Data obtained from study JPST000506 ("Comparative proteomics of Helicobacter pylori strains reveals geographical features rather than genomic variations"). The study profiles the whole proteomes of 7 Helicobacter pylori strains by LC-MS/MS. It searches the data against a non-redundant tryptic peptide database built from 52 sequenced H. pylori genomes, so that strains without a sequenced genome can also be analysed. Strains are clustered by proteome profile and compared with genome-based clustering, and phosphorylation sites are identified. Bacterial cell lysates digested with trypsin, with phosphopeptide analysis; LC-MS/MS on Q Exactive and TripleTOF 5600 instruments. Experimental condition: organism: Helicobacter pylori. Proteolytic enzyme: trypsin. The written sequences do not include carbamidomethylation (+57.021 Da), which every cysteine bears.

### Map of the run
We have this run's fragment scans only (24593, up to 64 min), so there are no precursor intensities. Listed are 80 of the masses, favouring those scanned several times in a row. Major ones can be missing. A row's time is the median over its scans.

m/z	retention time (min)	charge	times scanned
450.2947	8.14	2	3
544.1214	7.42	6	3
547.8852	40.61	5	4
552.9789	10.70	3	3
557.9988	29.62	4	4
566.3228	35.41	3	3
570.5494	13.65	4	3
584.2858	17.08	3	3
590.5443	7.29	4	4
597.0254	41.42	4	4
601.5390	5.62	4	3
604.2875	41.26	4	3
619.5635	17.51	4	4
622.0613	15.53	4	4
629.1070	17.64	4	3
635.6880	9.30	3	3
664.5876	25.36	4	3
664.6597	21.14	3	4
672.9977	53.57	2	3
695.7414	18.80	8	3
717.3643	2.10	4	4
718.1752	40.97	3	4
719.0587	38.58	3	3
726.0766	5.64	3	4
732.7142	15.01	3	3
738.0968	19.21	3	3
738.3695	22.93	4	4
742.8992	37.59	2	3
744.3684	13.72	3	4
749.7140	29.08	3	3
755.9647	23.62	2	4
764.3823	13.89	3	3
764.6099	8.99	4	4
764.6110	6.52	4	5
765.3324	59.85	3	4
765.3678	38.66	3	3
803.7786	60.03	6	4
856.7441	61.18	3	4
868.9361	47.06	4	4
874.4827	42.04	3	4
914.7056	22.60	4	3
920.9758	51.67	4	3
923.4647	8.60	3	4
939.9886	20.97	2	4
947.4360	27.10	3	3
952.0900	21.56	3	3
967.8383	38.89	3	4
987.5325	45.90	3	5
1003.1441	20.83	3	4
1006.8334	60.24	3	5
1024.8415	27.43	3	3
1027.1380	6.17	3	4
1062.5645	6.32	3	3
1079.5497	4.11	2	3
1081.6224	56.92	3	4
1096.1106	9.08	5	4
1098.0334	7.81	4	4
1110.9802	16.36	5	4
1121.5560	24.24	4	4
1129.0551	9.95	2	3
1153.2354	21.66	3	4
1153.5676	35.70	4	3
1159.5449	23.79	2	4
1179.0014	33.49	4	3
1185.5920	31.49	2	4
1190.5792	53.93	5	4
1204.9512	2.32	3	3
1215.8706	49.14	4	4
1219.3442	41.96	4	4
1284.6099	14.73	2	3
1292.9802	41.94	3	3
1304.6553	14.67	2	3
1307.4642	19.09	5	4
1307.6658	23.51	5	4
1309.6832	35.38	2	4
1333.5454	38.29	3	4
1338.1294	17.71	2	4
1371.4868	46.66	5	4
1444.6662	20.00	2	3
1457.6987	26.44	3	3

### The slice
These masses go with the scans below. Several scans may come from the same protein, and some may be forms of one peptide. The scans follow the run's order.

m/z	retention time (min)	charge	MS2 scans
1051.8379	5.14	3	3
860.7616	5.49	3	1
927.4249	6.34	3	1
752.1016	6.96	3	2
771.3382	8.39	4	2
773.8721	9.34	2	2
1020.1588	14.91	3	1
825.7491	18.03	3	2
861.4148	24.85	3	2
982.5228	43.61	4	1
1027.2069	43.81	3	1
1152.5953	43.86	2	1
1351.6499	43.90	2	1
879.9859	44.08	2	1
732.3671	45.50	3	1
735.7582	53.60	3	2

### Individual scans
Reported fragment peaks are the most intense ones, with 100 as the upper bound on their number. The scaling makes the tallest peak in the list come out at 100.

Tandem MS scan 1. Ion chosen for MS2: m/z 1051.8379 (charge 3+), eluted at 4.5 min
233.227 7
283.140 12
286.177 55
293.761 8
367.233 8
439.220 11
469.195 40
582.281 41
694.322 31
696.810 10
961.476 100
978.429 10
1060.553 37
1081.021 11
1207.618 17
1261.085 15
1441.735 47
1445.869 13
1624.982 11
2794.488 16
Annotated peaks: -
Ranked matches: unassigned

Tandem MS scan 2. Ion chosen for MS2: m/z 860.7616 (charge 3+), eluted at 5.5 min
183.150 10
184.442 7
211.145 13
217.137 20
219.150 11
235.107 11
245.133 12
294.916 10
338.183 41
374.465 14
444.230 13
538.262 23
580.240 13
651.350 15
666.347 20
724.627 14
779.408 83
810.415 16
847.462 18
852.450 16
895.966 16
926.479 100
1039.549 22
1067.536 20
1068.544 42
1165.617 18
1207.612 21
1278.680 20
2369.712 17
Annotated peaks: y2+ 338.183 | y4+ 538.262 | y5+ 651.350 | y7+ 779.408 | y8+ 926.479 | y9+ 1039.549 | y20++ 1067.536
Ranked matches: {"VSMEGVEDRPGIAAEIFGALAEYR": "90%"}

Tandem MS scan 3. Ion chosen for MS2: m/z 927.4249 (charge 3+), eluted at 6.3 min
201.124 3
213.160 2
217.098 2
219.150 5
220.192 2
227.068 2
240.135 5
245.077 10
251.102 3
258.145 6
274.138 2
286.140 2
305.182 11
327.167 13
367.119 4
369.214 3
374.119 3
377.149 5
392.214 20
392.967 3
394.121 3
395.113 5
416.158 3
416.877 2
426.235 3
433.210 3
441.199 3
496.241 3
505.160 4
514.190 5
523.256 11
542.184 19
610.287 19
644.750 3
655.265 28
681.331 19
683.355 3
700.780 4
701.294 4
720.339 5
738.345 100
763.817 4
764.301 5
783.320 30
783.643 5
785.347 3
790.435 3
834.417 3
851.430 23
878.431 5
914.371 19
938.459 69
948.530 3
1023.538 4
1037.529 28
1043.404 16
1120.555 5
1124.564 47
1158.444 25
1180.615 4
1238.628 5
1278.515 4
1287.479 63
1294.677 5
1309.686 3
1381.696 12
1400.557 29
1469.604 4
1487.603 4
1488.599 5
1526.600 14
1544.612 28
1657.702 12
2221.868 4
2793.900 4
Annotated peaks: y3+ 305.182 | y4+ 392.214 | b2+ 245.077 | b12++ 681.331 | y2-NH3+ 201.124 | b2-H2O+ 227.068
Ranked matches: {"DEKILVCGMSDISLSDM[+15.9949]DYSLSSAK": "55%"}

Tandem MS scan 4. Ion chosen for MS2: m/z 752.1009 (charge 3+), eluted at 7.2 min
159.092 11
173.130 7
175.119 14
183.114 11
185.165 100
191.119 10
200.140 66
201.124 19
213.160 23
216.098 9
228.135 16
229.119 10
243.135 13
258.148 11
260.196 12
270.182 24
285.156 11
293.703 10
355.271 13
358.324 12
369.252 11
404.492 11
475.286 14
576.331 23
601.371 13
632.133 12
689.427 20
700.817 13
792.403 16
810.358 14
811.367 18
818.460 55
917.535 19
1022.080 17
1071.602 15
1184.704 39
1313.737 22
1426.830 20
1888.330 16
Annotated peaks: y1+ 175.119 | y5+ 601.371 | y10+ 1184.704 | y11+ 1313.737 | y12+ 1426.830 | b2+ 213.160 | b3+ 270.182 | b15-H2O++ 818.460 | a2+ 185.165 | internal IS-CO 173.130 | internal IS-H2O 183.114 | internal IN-CO 200.140 | internal IS 201.124 | internal IN 228.135 | internal LD 229.119 | internal LE 243.135 | internal GIN 285.156
Ranked matches: {"LVGINISMLELLDNKLEIAR": "90%"}

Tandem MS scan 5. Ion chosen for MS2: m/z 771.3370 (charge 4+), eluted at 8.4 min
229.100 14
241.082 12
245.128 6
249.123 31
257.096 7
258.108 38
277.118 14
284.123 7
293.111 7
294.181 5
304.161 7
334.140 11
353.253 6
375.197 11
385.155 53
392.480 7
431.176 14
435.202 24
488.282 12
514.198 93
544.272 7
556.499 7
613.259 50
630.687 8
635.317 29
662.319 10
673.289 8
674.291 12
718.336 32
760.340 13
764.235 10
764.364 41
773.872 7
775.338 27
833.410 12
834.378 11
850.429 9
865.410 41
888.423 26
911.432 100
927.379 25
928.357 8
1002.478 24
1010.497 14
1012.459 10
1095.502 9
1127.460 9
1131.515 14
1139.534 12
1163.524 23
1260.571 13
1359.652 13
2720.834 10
Annotated peaks: y5+ 674.291 | y6+ 775.338 | y7+ 888.423 | y8+ 1002.478 | y9+ 1131.515 | y10+ 1260.571 | b2+ 277.118 | b3+ 334.140 | b8+ 927.379 | a2+ 249.123
Ranked matches: {"FEGYDLSDIM[+15.9949]QGFGFVEENLTECTHK": "90%"}

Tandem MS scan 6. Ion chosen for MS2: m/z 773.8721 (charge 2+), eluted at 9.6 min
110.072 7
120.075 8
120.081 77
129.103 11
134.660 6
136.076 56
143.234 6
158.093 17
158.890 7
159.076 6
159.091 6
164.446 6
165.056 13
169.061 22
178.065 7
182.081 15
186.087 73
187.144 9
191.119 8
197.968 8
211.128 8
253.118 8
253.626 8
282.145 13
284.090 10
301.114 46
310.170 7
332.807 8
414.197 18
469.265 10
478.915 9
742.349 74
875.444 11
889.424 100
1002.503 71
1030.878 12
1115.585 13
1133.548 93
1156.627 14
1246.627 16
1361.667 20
Annotated peaks: y6+ 742.349 | y7+ 889.424 | y8+ 1002.503 | y9+ 1133.548 | y10+ 1246.627 | y11+ 1361.667 | b2+ 186.087 | b3+ 301.114 | b4+ 414.197 | b2-NH3+ 169.061 | b3-NH3+ 284.090 | a2+ 158.093 | internal SA 159.076 | imm(F) 120.081
Ranked matches: {"NADIMLFSAFFRD": "99%"}

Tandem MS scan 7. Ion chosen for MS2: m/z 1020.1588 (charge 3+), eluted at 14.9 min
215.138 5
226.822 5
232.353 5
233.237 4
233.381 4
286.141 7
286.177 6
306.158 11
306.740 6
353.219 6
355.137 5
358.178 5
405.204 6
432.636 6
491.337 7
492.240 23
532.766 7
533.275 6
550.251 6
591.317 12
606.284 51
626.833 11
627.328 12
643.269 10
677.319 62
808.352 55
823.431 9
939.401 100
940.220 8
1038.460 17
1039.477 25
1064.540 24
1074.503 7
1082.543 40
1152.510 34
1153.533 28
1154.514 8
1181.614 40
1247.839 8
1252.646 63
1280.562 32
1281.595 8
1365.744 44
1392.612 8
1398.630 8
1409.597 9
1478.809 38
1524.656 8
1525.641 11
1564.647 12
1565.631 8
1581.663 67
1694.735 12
Annotated peaks: y2+ 306.158 | y3+ 492.240 | y4+ 606.284 | y5+ 677.319 | y6+ 808.352 | y7+ 939.401 | b3+ 286.141
Ranked matches: {"GVELSNHLTSAVALIGDEQNAMMANWMR": "90%"}

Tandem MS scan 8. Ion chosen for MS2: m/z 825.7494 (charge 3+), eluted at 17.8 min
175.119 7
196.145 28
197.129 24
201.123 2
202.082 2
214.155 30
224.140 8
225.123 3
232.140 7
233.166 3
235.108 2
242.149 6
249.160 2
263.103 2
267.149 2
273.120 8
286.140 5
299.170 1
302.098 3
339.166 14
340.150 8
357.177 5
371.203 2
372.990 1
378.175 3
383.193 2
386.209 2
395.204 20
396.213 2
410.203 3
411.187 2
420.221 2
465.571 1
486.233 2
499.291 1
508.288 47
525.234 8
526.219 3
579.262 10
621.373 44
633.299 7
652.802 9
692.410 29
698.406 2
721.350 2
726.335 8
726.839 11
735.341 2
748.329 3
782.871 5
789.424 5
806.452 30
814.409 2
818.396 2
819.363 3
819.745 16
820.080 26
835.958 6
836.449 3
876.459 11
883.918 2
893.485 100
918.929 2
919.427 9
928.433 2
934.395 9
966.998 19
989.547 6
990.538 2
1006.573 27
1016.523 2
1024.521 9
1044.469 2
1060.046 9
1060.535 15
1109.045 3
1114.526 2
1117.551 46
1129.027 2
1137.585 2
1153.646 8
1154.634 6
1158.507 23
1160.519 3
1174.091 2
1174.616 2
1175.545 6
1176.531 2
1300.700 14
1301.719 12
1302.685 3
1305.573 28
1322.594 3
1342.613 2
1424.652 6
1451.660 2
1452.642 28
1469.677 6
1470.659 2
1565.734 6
Annotated peaks: y1+ 175.119 | y2+ 232.140 | y3+ 395.204 | y4+ 508.288 | y5+ 621.373 | y6+ 692.410 | y7+ 806.452 | y8+ 893.485 | y9+ 1006.573 | y10+ 1153.646 | y11+ 1300.700 | y14++ 835.958 | y16++ 966.998 | y17++ 1024.521 | y18++ 1060.046 | y19++ 1117.551 | y20++ 1174.091 | b2+ 242.149 | b3+ 357.177 | b10+ 1175.545 | b11+ 1322.594 | b12+ 1469.677 | b12++ 735.341 | y3-NH3+ 378.175 | y7-NH3+ 789.424 | y8-NH3+ 876.459 | y9-NH3+ 989.547 | y19-NH3++ 1109.045 | b2-H2O+ 224.140 | b2-NH3+ 225.123 | b3-H2O+ 339.166 | b3-NH3+ 340.150 | b4-H2O+ 410.203 | b4-NH3+ 411.187 | b5-H2O+ 525.234 | b5-NH3+ 526.219 | b10-NH3+ 1158.507 | b10-H2O++ 579.262 | b11-NH3+ 1305.573 | b11-H2O++ 652.802 | b12-H2O+ 1451.660 | b12-NH3+ 1452.642 | b12-H2O++ 726.335 | b13-NH3+ 1565.734 | b13-H2O++ 782.871 | b15-NH3++ 883.918 | b16-H2O++ 918.929 | b16-NH3++ 919.427 | a2+ 214.155 | precursor-H2O+++ 819.745 | precursor-NH3+++ 820.080 | internal IS 201.123 | internal SN 202.082 | internal DF-CO 235.108 | internal DF 263.103 | internal SNA 273.120 | internal NAI 299.170 | internal DAD 302.098 | internal DRV 371.203 | internal DRVD 486.233 | b12-H2O++ 13C 726.839
Ranked matches: {"QIDADFDRVDFFISNAIIYGR": "99%"}

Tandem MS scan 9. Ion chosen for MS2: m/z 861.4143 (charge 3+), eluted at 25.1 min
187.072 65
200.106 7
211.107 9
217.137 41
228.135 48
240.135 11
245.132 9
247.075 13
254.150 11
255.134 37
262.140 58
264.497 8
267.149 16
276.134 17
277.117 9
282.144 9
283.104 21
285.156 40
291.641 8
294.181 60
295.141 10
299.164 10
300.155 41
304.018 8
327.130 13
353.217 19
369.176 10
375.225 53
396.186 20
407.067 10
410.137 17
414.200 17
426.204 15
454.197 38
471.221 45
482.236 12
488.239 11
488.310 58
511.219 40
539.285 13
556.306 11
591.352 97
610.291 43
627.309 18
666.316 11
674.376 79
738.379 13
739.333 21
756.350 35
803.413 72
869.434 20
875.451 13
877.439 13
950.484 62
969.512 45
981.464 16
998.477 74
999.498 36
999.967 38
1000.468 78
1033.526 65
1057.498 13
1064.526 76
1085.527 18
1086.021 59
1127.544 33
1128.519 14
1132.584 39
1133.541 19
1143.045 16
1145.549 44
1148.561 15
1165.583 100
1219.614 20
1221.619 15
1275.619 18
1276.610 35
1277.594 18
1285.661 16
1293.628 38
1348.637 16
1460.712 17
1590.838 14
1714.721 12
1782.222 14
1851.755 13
Annotated peaks: y2+ 294.181 | y5+ 591.352 | y6+ 738.379 | y7+ 875.451 | y9+ 1033.526 | y10+ 1132.584 | y11+ 1219.614 | y17++ 999.967 | b2+ 187.072 | b3+ 300.155 | b4+ 414.200 | b5+ 471.221 | y9-CH4SO+ 969.512 | y12-NH3++ 666.316 | y20-NH3++ 1133.541 | b3-H2O+ 282.144 | b4-H2O+ 396.186 | b5-NH3+ 454.197 | internal LNG 285.156 | internal MDY 410.137 | y17++ 13C 1000.468
Ranked matches: {"DALNGIMDYLQESVGTHM[+15.9949]PSIFK": "99%"}

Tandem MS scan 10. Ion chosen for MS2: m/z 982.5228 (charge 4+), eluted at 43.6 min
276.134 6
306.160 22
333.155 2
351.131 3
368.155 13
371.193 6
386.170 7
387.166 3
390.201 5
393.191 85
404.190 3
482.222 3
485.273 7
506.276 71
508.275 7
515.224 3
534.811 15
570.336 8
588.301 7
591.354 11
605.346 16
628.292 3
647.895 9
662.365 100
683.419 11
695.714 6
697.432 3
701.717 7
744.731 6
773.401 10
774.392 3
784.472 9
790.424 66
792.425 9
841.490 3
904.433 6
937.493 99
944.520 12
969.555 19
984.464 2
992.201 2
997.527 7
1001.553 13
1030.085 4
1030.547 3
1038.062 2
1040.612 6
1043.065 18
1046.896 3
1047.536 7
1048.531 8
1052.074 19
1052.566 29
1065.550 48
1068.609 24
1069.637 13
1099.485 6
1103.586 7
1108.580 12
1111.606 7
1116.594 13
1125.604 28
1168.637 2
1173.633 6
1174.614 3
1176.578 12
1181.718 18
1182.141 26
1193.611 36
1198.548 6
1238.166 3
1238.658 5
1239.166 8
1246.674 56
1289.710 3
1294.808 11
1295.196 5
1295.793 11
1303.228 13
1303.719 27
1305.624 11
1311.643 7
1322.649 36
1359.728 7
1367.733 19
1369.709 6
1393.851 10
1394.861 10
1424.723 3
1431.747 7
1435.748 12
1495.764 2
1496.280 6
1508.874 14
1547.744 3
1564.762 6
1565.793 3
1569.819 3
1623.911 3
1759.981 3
Annotated peaks: y2+ 306.160 | y3+ 393.191 | y4+ 506.276 | y5+ 605.346 | y6+ 662.365 | y7+ 790.424 | y8+ 937.493 | y9+ 1065.550 | y10+ 1193.611 | y11+ 1322.649 | y12+ 1435.748 | y13+ 1564.762 | y27+++ 1048.531 | b5+ 570.336 | b6+ 683.419 | b7+ 784.472 | b8+ 841.490 | b9+ 969.555 | b9++ 485.273 | b10+ 1068.609 | b10++ 534.811 | b11+ 1181.718 | b11++ 591.354 | b12++ 647.895 | b13+ 1393.851 | b13++ 697.432 | b14+ 1508.874 | b16+ 1759.981 | b17++ 944.520 | b18++ 1001.553 | b19++ 1052.074 | b19+++ 701.717 | b20++ 1125.604 | b21++ 1182.141 | b22++ 1246.674 | b23++ 1303.228 | b24++ 1367.733 | b25++ 1431.747 | b26++ 1495.764 | b26+++ 997.527 | y7-NH3+ 773.401 | y9-H2O+ 1047.536 | y10-NH3+ 1176.578 | y10-H2O++ 588.301 | y11-NH3+ 1305.624 | y13-NH3+ 1547.744 | y13-NH3++ 774.392 | b19-H2O++ 1043.065 | b20-H2O++ 1116.594 | b21-NH3++ 1173.633 | b22-NH3++ 1238.166 | internal QF 276.134 | internal FQG 333.155 | internal EQQ-H2O 368.155 | internal IEQ 371.193 | internal EQQ 386.170 | internal FIE 390.201 | internal QQF 404.190 | b22-NH3++ 13C 1238.658 | b22-NH3++ 13C2 1239.166 | b23++ 13C 1303.719 | b13+ 13C 1394.861
Ranked matches: {"RLNSVLTGQVILVDHNQNTFIEIEQQFQGVLSMR": "65%", "RLNSVLTGQVILVDNHQNTFIEIEQQFQGVLSMR": "35%"}

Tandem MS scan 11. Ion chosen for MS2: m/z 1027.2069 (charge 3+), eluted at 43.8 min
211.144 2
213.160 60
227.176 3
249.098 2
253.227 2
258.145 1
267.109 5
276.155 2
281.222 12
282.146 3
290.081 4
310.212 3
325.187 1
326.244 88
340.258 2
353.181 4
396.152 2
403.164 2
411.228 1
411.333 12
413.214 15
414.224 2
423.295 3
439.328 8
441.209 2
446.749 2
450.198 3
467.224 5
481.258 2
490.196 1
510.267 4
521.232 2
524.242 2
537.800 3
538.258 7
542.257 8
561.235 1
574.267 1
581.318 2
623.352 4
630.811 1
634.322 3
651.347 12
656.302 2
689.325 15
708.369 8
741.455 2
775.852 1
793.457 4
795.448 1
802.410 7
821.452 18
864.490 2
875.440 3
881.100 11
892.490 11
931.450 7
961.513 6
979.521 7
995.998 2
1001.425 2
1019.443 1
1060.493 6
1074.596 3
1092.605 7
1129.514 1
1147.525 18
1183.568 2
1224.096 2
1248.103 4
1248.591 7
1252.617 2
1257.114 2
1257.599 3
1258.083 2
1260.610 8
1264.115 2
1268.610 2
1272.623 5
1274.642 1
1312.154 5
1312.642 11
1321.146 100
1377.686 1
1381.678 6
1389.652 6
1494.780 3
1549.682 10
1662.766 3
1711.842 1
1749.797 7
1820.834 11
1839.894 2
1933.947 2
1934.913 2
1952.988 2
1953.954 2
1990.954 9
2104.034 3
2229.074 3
Annotated peaks: y2+ 276.155 | y3+ 413.214 | y4+ 542.257 | y5+ 689.325 | b2+ 227.176 | b3+ 340.258 | y2-H2O+ 258.145 | y4-H2O+ 524.242
Ranked matches: {"LILIPPSANALGIASICELSEEVFEHEK": "20%", "IILIPPSANALGIASICELSEEVFEHEK": "20%", "LILIPPSANALGIASLCELSEEVFEHEK": "20%"}

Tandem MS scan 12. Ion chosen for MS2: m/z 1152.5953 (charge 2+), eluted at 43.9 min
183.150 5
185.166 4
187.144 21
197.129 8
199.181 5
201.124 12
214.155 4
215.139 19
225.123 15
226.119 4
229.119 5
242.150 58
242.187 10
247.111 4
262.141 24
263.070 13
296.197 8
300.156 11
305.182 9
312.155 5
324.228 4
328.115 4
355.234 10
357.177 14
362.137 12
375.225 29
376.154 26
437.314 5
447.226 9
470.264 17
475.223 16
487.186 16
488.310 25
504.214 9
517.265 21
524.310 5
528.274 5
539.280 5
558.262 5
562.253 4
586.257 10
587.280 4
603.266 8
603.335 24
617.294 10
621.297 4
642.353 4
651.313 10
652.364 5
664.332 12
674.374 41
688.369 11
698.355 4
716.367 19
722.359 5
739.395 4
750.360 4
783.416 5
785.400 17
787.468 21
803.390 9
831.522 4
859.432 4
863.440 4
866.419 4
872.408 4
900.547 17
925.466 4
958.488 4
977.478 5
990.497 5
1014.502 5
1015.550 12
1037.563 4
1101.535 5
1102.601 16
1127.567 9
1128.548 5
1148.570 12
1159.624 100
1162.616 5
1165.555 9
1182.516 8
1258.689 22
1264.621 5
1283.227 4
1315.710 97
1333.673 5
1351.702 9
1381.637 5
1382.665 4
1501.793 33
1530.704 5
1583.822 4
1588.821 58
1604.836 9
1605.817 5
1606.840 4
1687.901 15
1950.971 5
Annotated peaks: y2+ 262.141 | y3+ 375.225 | y4+ 488.310 | y5+ 603.335 | y6+ 674.374 | y7+ 787.468 | y8+ 900.547 | y10+ 1102.601 | y11+ 1159.624 | y12+ 1258.689 | y13+ 1315.710 | y14+ 1501.793 | y15+ 1588.821 | y16+ 1687.901 | b2+ 242.150 | b3+ 355.234 | b4+ 470.264 | b5+ 617.294 | b6+ 716.367 | b7+ 803.390 | b2-NH3+ 225.123 | b6-CH4SO+ 652.364 | b6-H2O+ 698.355 | b7-CH4SO+ 739.395 | b10-H2O+ 1127.567 | b10-NH3+ 1128.548 | a2+ 214.155 | a6+ 688.369 | internal LD-CO 201.124 | internal LD 229.119 | internal M[+15.9949]V 247.111 | internal DM[+15.9949] 263.070 | internal LAD 300.156 | internal QLD 357.177 | internal DM[+15.9949]V 362.137 | internal LDM[+15.9949] 376.154 | internal LDM[+15.9949]V 475.223 | internal QLDM[+15.9949] 504.214
Ranked matches: {"IQLDM[+15.9949]VSWGVGSDLLADIIDK": "99%"}

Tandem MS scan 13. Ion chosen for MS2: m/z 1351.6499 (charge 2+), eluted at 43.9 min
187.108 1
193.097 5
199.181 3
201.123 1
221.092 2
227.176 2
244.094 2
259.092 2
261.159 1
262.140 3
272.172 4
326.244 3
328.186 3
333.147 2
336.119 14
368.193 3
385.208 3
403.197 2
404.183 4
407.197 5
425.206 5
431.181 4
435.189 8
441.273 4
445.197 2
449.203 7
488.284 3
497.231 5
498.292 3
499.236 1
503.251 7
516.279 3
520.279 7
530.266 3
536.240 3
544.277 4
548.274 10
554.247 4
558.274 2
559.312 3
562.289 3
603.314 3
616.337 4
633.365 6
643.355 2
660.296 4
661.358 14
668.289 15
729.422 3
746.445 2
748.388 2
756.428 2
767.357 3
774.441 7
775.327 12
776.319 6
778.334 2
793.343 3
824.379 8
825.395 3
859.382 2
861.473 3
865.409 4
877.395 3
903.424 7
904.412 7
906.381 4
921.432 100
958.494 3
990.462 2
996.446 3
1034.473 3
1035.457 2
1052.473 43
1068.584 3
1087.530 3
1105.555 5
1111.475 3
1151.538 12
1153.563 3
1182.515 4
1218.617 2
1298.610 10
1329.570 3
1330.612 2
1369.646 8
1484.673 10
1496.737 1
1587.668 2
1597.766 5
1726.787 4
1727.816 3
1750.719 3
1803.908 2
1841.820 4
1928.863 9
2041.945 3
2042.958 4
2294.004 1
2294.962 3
Annotated peaks: y2+ 262.140 | y3+ 425.206 | y4+ 554.247 | y5+ 668.289 | y6+ 767.357 | y7+ 824.379 | y8+ 921.432 | y9+ 1052.473 | y10+ 1151.538 | y11+ 1298.610 | y12+ 1369.646 | y13+ 1484.673 | y14+ 1597.766 | y15+ 1726.787 | y16+ 1841.820 | y17+ 1928.863 | y18+ 2041.945 | b2+ 221.092 | b3+ 336.119 | b4+ 435.189 | b5+ 548.274 | b6+ 661.358 | b7+ 774.441 | b8+ 861.473 | b11+ 1218.617 | y3-H2O+ 407.197 | y4-H2O+ 536.240 | y8-H2O+ 903.424 | y8-NH3+ 904.412 | b5-H2O+ 530.266 | b7-H2O+ 756.428 | b9-H2O+ 958.494 | b10-H2O+ 1087.530 | a2+ 193.097 | a5+ 520.279 | a6+ 633.365 | a7+ 746.445 | internal LL-CO 199.181 | internal LS 201.123 | internal LL 227.176 | internal NE 244.094 | internal VLL 326.244 | internal DVL 328.186 | internal PGVN 368.193 | internal DVLL 441.273 | internal LSDE 445.197 | internal PGVNEY 660.296 | y18+ 13C 2042.958
Ranked matches: {"GYDVLLLSDEIDAFVMPGVNEYDK": "99%"}

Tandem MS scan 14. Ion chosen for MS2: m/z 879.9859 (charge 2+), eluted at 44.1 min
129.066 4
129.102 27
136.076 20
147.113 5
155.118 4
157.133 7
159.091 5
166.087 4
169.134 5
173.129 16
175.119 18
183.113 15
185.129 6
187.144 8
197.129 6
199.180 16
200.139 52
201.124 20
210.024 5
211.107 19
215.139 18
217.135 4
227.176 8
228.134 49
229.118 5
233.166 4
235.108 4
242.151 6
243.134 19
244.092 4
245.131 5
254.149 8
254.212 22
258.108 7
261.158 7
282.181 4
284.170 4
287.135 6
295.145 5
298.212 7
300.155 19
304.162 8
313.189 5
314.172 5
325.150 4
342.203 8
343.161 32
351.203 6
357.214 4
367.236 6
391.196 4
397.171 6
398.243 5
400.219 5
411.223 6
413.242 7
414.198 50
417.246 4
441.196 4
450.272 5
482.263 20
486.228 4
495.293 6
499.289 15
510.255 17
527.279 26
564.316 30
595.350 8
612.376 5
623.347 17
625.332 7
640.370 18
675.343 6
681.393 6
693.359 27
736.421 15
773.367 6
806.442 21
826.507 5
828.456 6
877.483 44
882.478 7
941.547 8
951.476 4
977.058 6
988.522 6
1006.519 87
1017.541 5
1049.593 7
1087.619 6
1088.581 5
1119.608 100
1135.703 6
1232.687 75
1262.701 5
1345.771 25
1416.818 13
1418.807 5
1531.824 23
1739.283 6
Annotated peaks: y1+ 175.119 | y2+ 304.162 | y3+ 417.246 | y4+ 564.316 | y5+ 693.359 | y6+ 806.442 | y7+ 877.483 | y8+ 1006.519 | y9+ 1119.608 | y10+ 1232.687 | y11+ 1345.771 | y12+ 1416.818 | y13+ 1531.824 | b2+ 228.134 | b3+ 343.161 | b4+ 414.198 | b5+ 527.279 | b6+ 640.370 | y2-NH3+ 287.135 | y3-NH3+ 400.219 | y5-H2O+ 675.343 | y8-H2O+ 988.522 | b2-NH3+ 211.107 | b3-H2O+ 325.150 | b4-NH3+ 397.171 | b5-NH3+ 510.255 | b6-NH3+ 623.347 | b7-NH3+ 736.421 | b10-NH3+ 1049.593 | a2+ 200.139 | a5+ 499.289 | a6+ 612.376 | internal AL-CO 157.133 | internal AL 185.129 | internal LL-CO 199.180 | internal LD-CO 201.124 | internal LE-CO 215.139 | internal LL 227.176 | internal LD 229.118 | internal FL-CO 233.166 | internal LE 243.134 | internal FL 261.158 | internal ALL 298.212 | internal LDA 300.155 | internal LEA 314.172 | internal LDAL 413.242
Ranked matches: {"NLDALLLEALEFLER": "99%"}

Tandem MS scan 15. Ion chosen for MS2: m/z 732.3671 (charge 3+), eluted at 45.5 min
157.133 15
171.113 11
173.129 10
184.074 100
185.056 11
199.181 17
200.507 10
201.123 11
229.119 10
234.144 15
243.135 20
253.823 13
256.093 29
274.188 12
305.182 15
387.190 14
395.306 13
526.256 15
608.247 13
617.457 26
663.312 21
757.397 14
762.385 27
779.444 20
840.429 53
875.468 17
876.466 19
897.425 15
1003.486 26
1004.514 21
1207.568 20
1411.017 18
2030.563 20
Annotated peaks: y2+ 234.144 | y3+ 305.182 | y8+ 840.429 | y9+ 1003.486 | y11+ 1207.568 | b4+ 387.190 | b2-H2O+ 185.056 | b3-H2O+ 256.093
Ranked matches: {"DSALIGQFGVGFYSAFMVASK": "90%"}

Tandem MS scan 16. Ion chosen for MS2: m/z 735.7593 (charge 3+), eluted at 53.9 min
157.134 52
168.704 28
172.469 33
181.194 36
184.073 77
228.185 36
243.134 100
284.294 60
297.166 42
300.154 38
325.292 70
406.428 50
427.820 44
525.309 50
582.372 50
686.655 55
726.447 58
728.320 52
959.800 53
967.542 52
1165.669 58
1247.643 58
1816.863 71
Annotated peaks: y4+ 525.309 | y8+ 967.542 | y10+ 1165.669 | a2+ 157.134
Ranked matches: {"ALADLVASISVVVNSQIHIQK": "60%"}

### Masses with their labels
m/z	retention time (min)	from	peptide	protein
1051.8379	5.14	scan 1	not assigned	-
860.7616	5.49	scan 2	VSMEGVEDRPGIAAEIFGALAEYR	Aspartokinase (A0A7Z6SR73)
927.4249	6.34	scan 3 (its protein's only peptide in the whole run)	DEKILVCGMSDISLSDM[+15.9949]DYSLSSAK (uncertain)	Uncharacterized protein (A0A1A9HAM9), if the peptide is right (rests on one peptide)
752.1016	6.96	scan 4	LVGINISMLELLDNKLEIAR	nnr
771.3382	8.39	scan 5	FEGYDLSDIM[+15.9949]QGFGFVEENLTECTHK	NADH-quinone oxidoreductase subunit G (A0ABD6HSG3)
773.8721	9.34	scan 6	NADIMLFSAFFRD	Oxidoreductase (A0A1A9HB94)
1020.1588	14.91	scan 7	GVELSNHLTSAVALIGDEQNAMMANWMR	a variant or close relative of htpG
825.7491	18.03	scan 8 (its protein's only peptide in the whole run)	QIDADFDRVDFFISNAIIYGR	Enoyl-ACP reductase (A0A2A6VZN0) (rests on one peptide)
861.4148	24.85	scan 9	DALNGIMDYLQESVGTHM[+15.9949]PSIFK	Chemotaxis protein (A0A518YGP1)
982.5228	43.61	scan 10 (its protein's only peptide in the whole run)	RLNSVLTGQVILVDHNQNTFIEIEQQFQGVLSMR (uncertain)	nusA, if the peptide is right (rests on one peptide)
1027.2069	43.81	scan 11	LILIPPSANALGIASICELSEEVFEHEK (only a guess)	NADH-quinone oxidoreductase subunit G (A0ABD6HSG3), if the peptide is right
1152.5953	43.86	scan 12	IQLDM[+15.9949]VSWGVGSDLLADIIDK	hopE
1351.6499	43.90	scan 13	GYDVLLLSDEIDAFVMPGVNEYDK	htpG
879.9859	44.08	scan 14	NLDALLLEALEFLER	KpsF/GutQ family sugar-phosphate isomerase (A0AAE7PK64) (or a close relative)
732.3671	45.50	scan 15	DSALIGQFGVGFYSAFMVASK	htpG
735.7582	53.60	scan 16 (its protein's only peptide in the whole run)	ALADLVASISVVVNSQIHIQK (uncertain)	Uncharacterized protein (A0A0B2EVQ1), if the peptide is right (rests on one peptide)

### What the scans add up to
- Scans 7, 13 and 15: 3 peptides of Chaperone protein HtpG (htpG, P56116) or of its close relatives.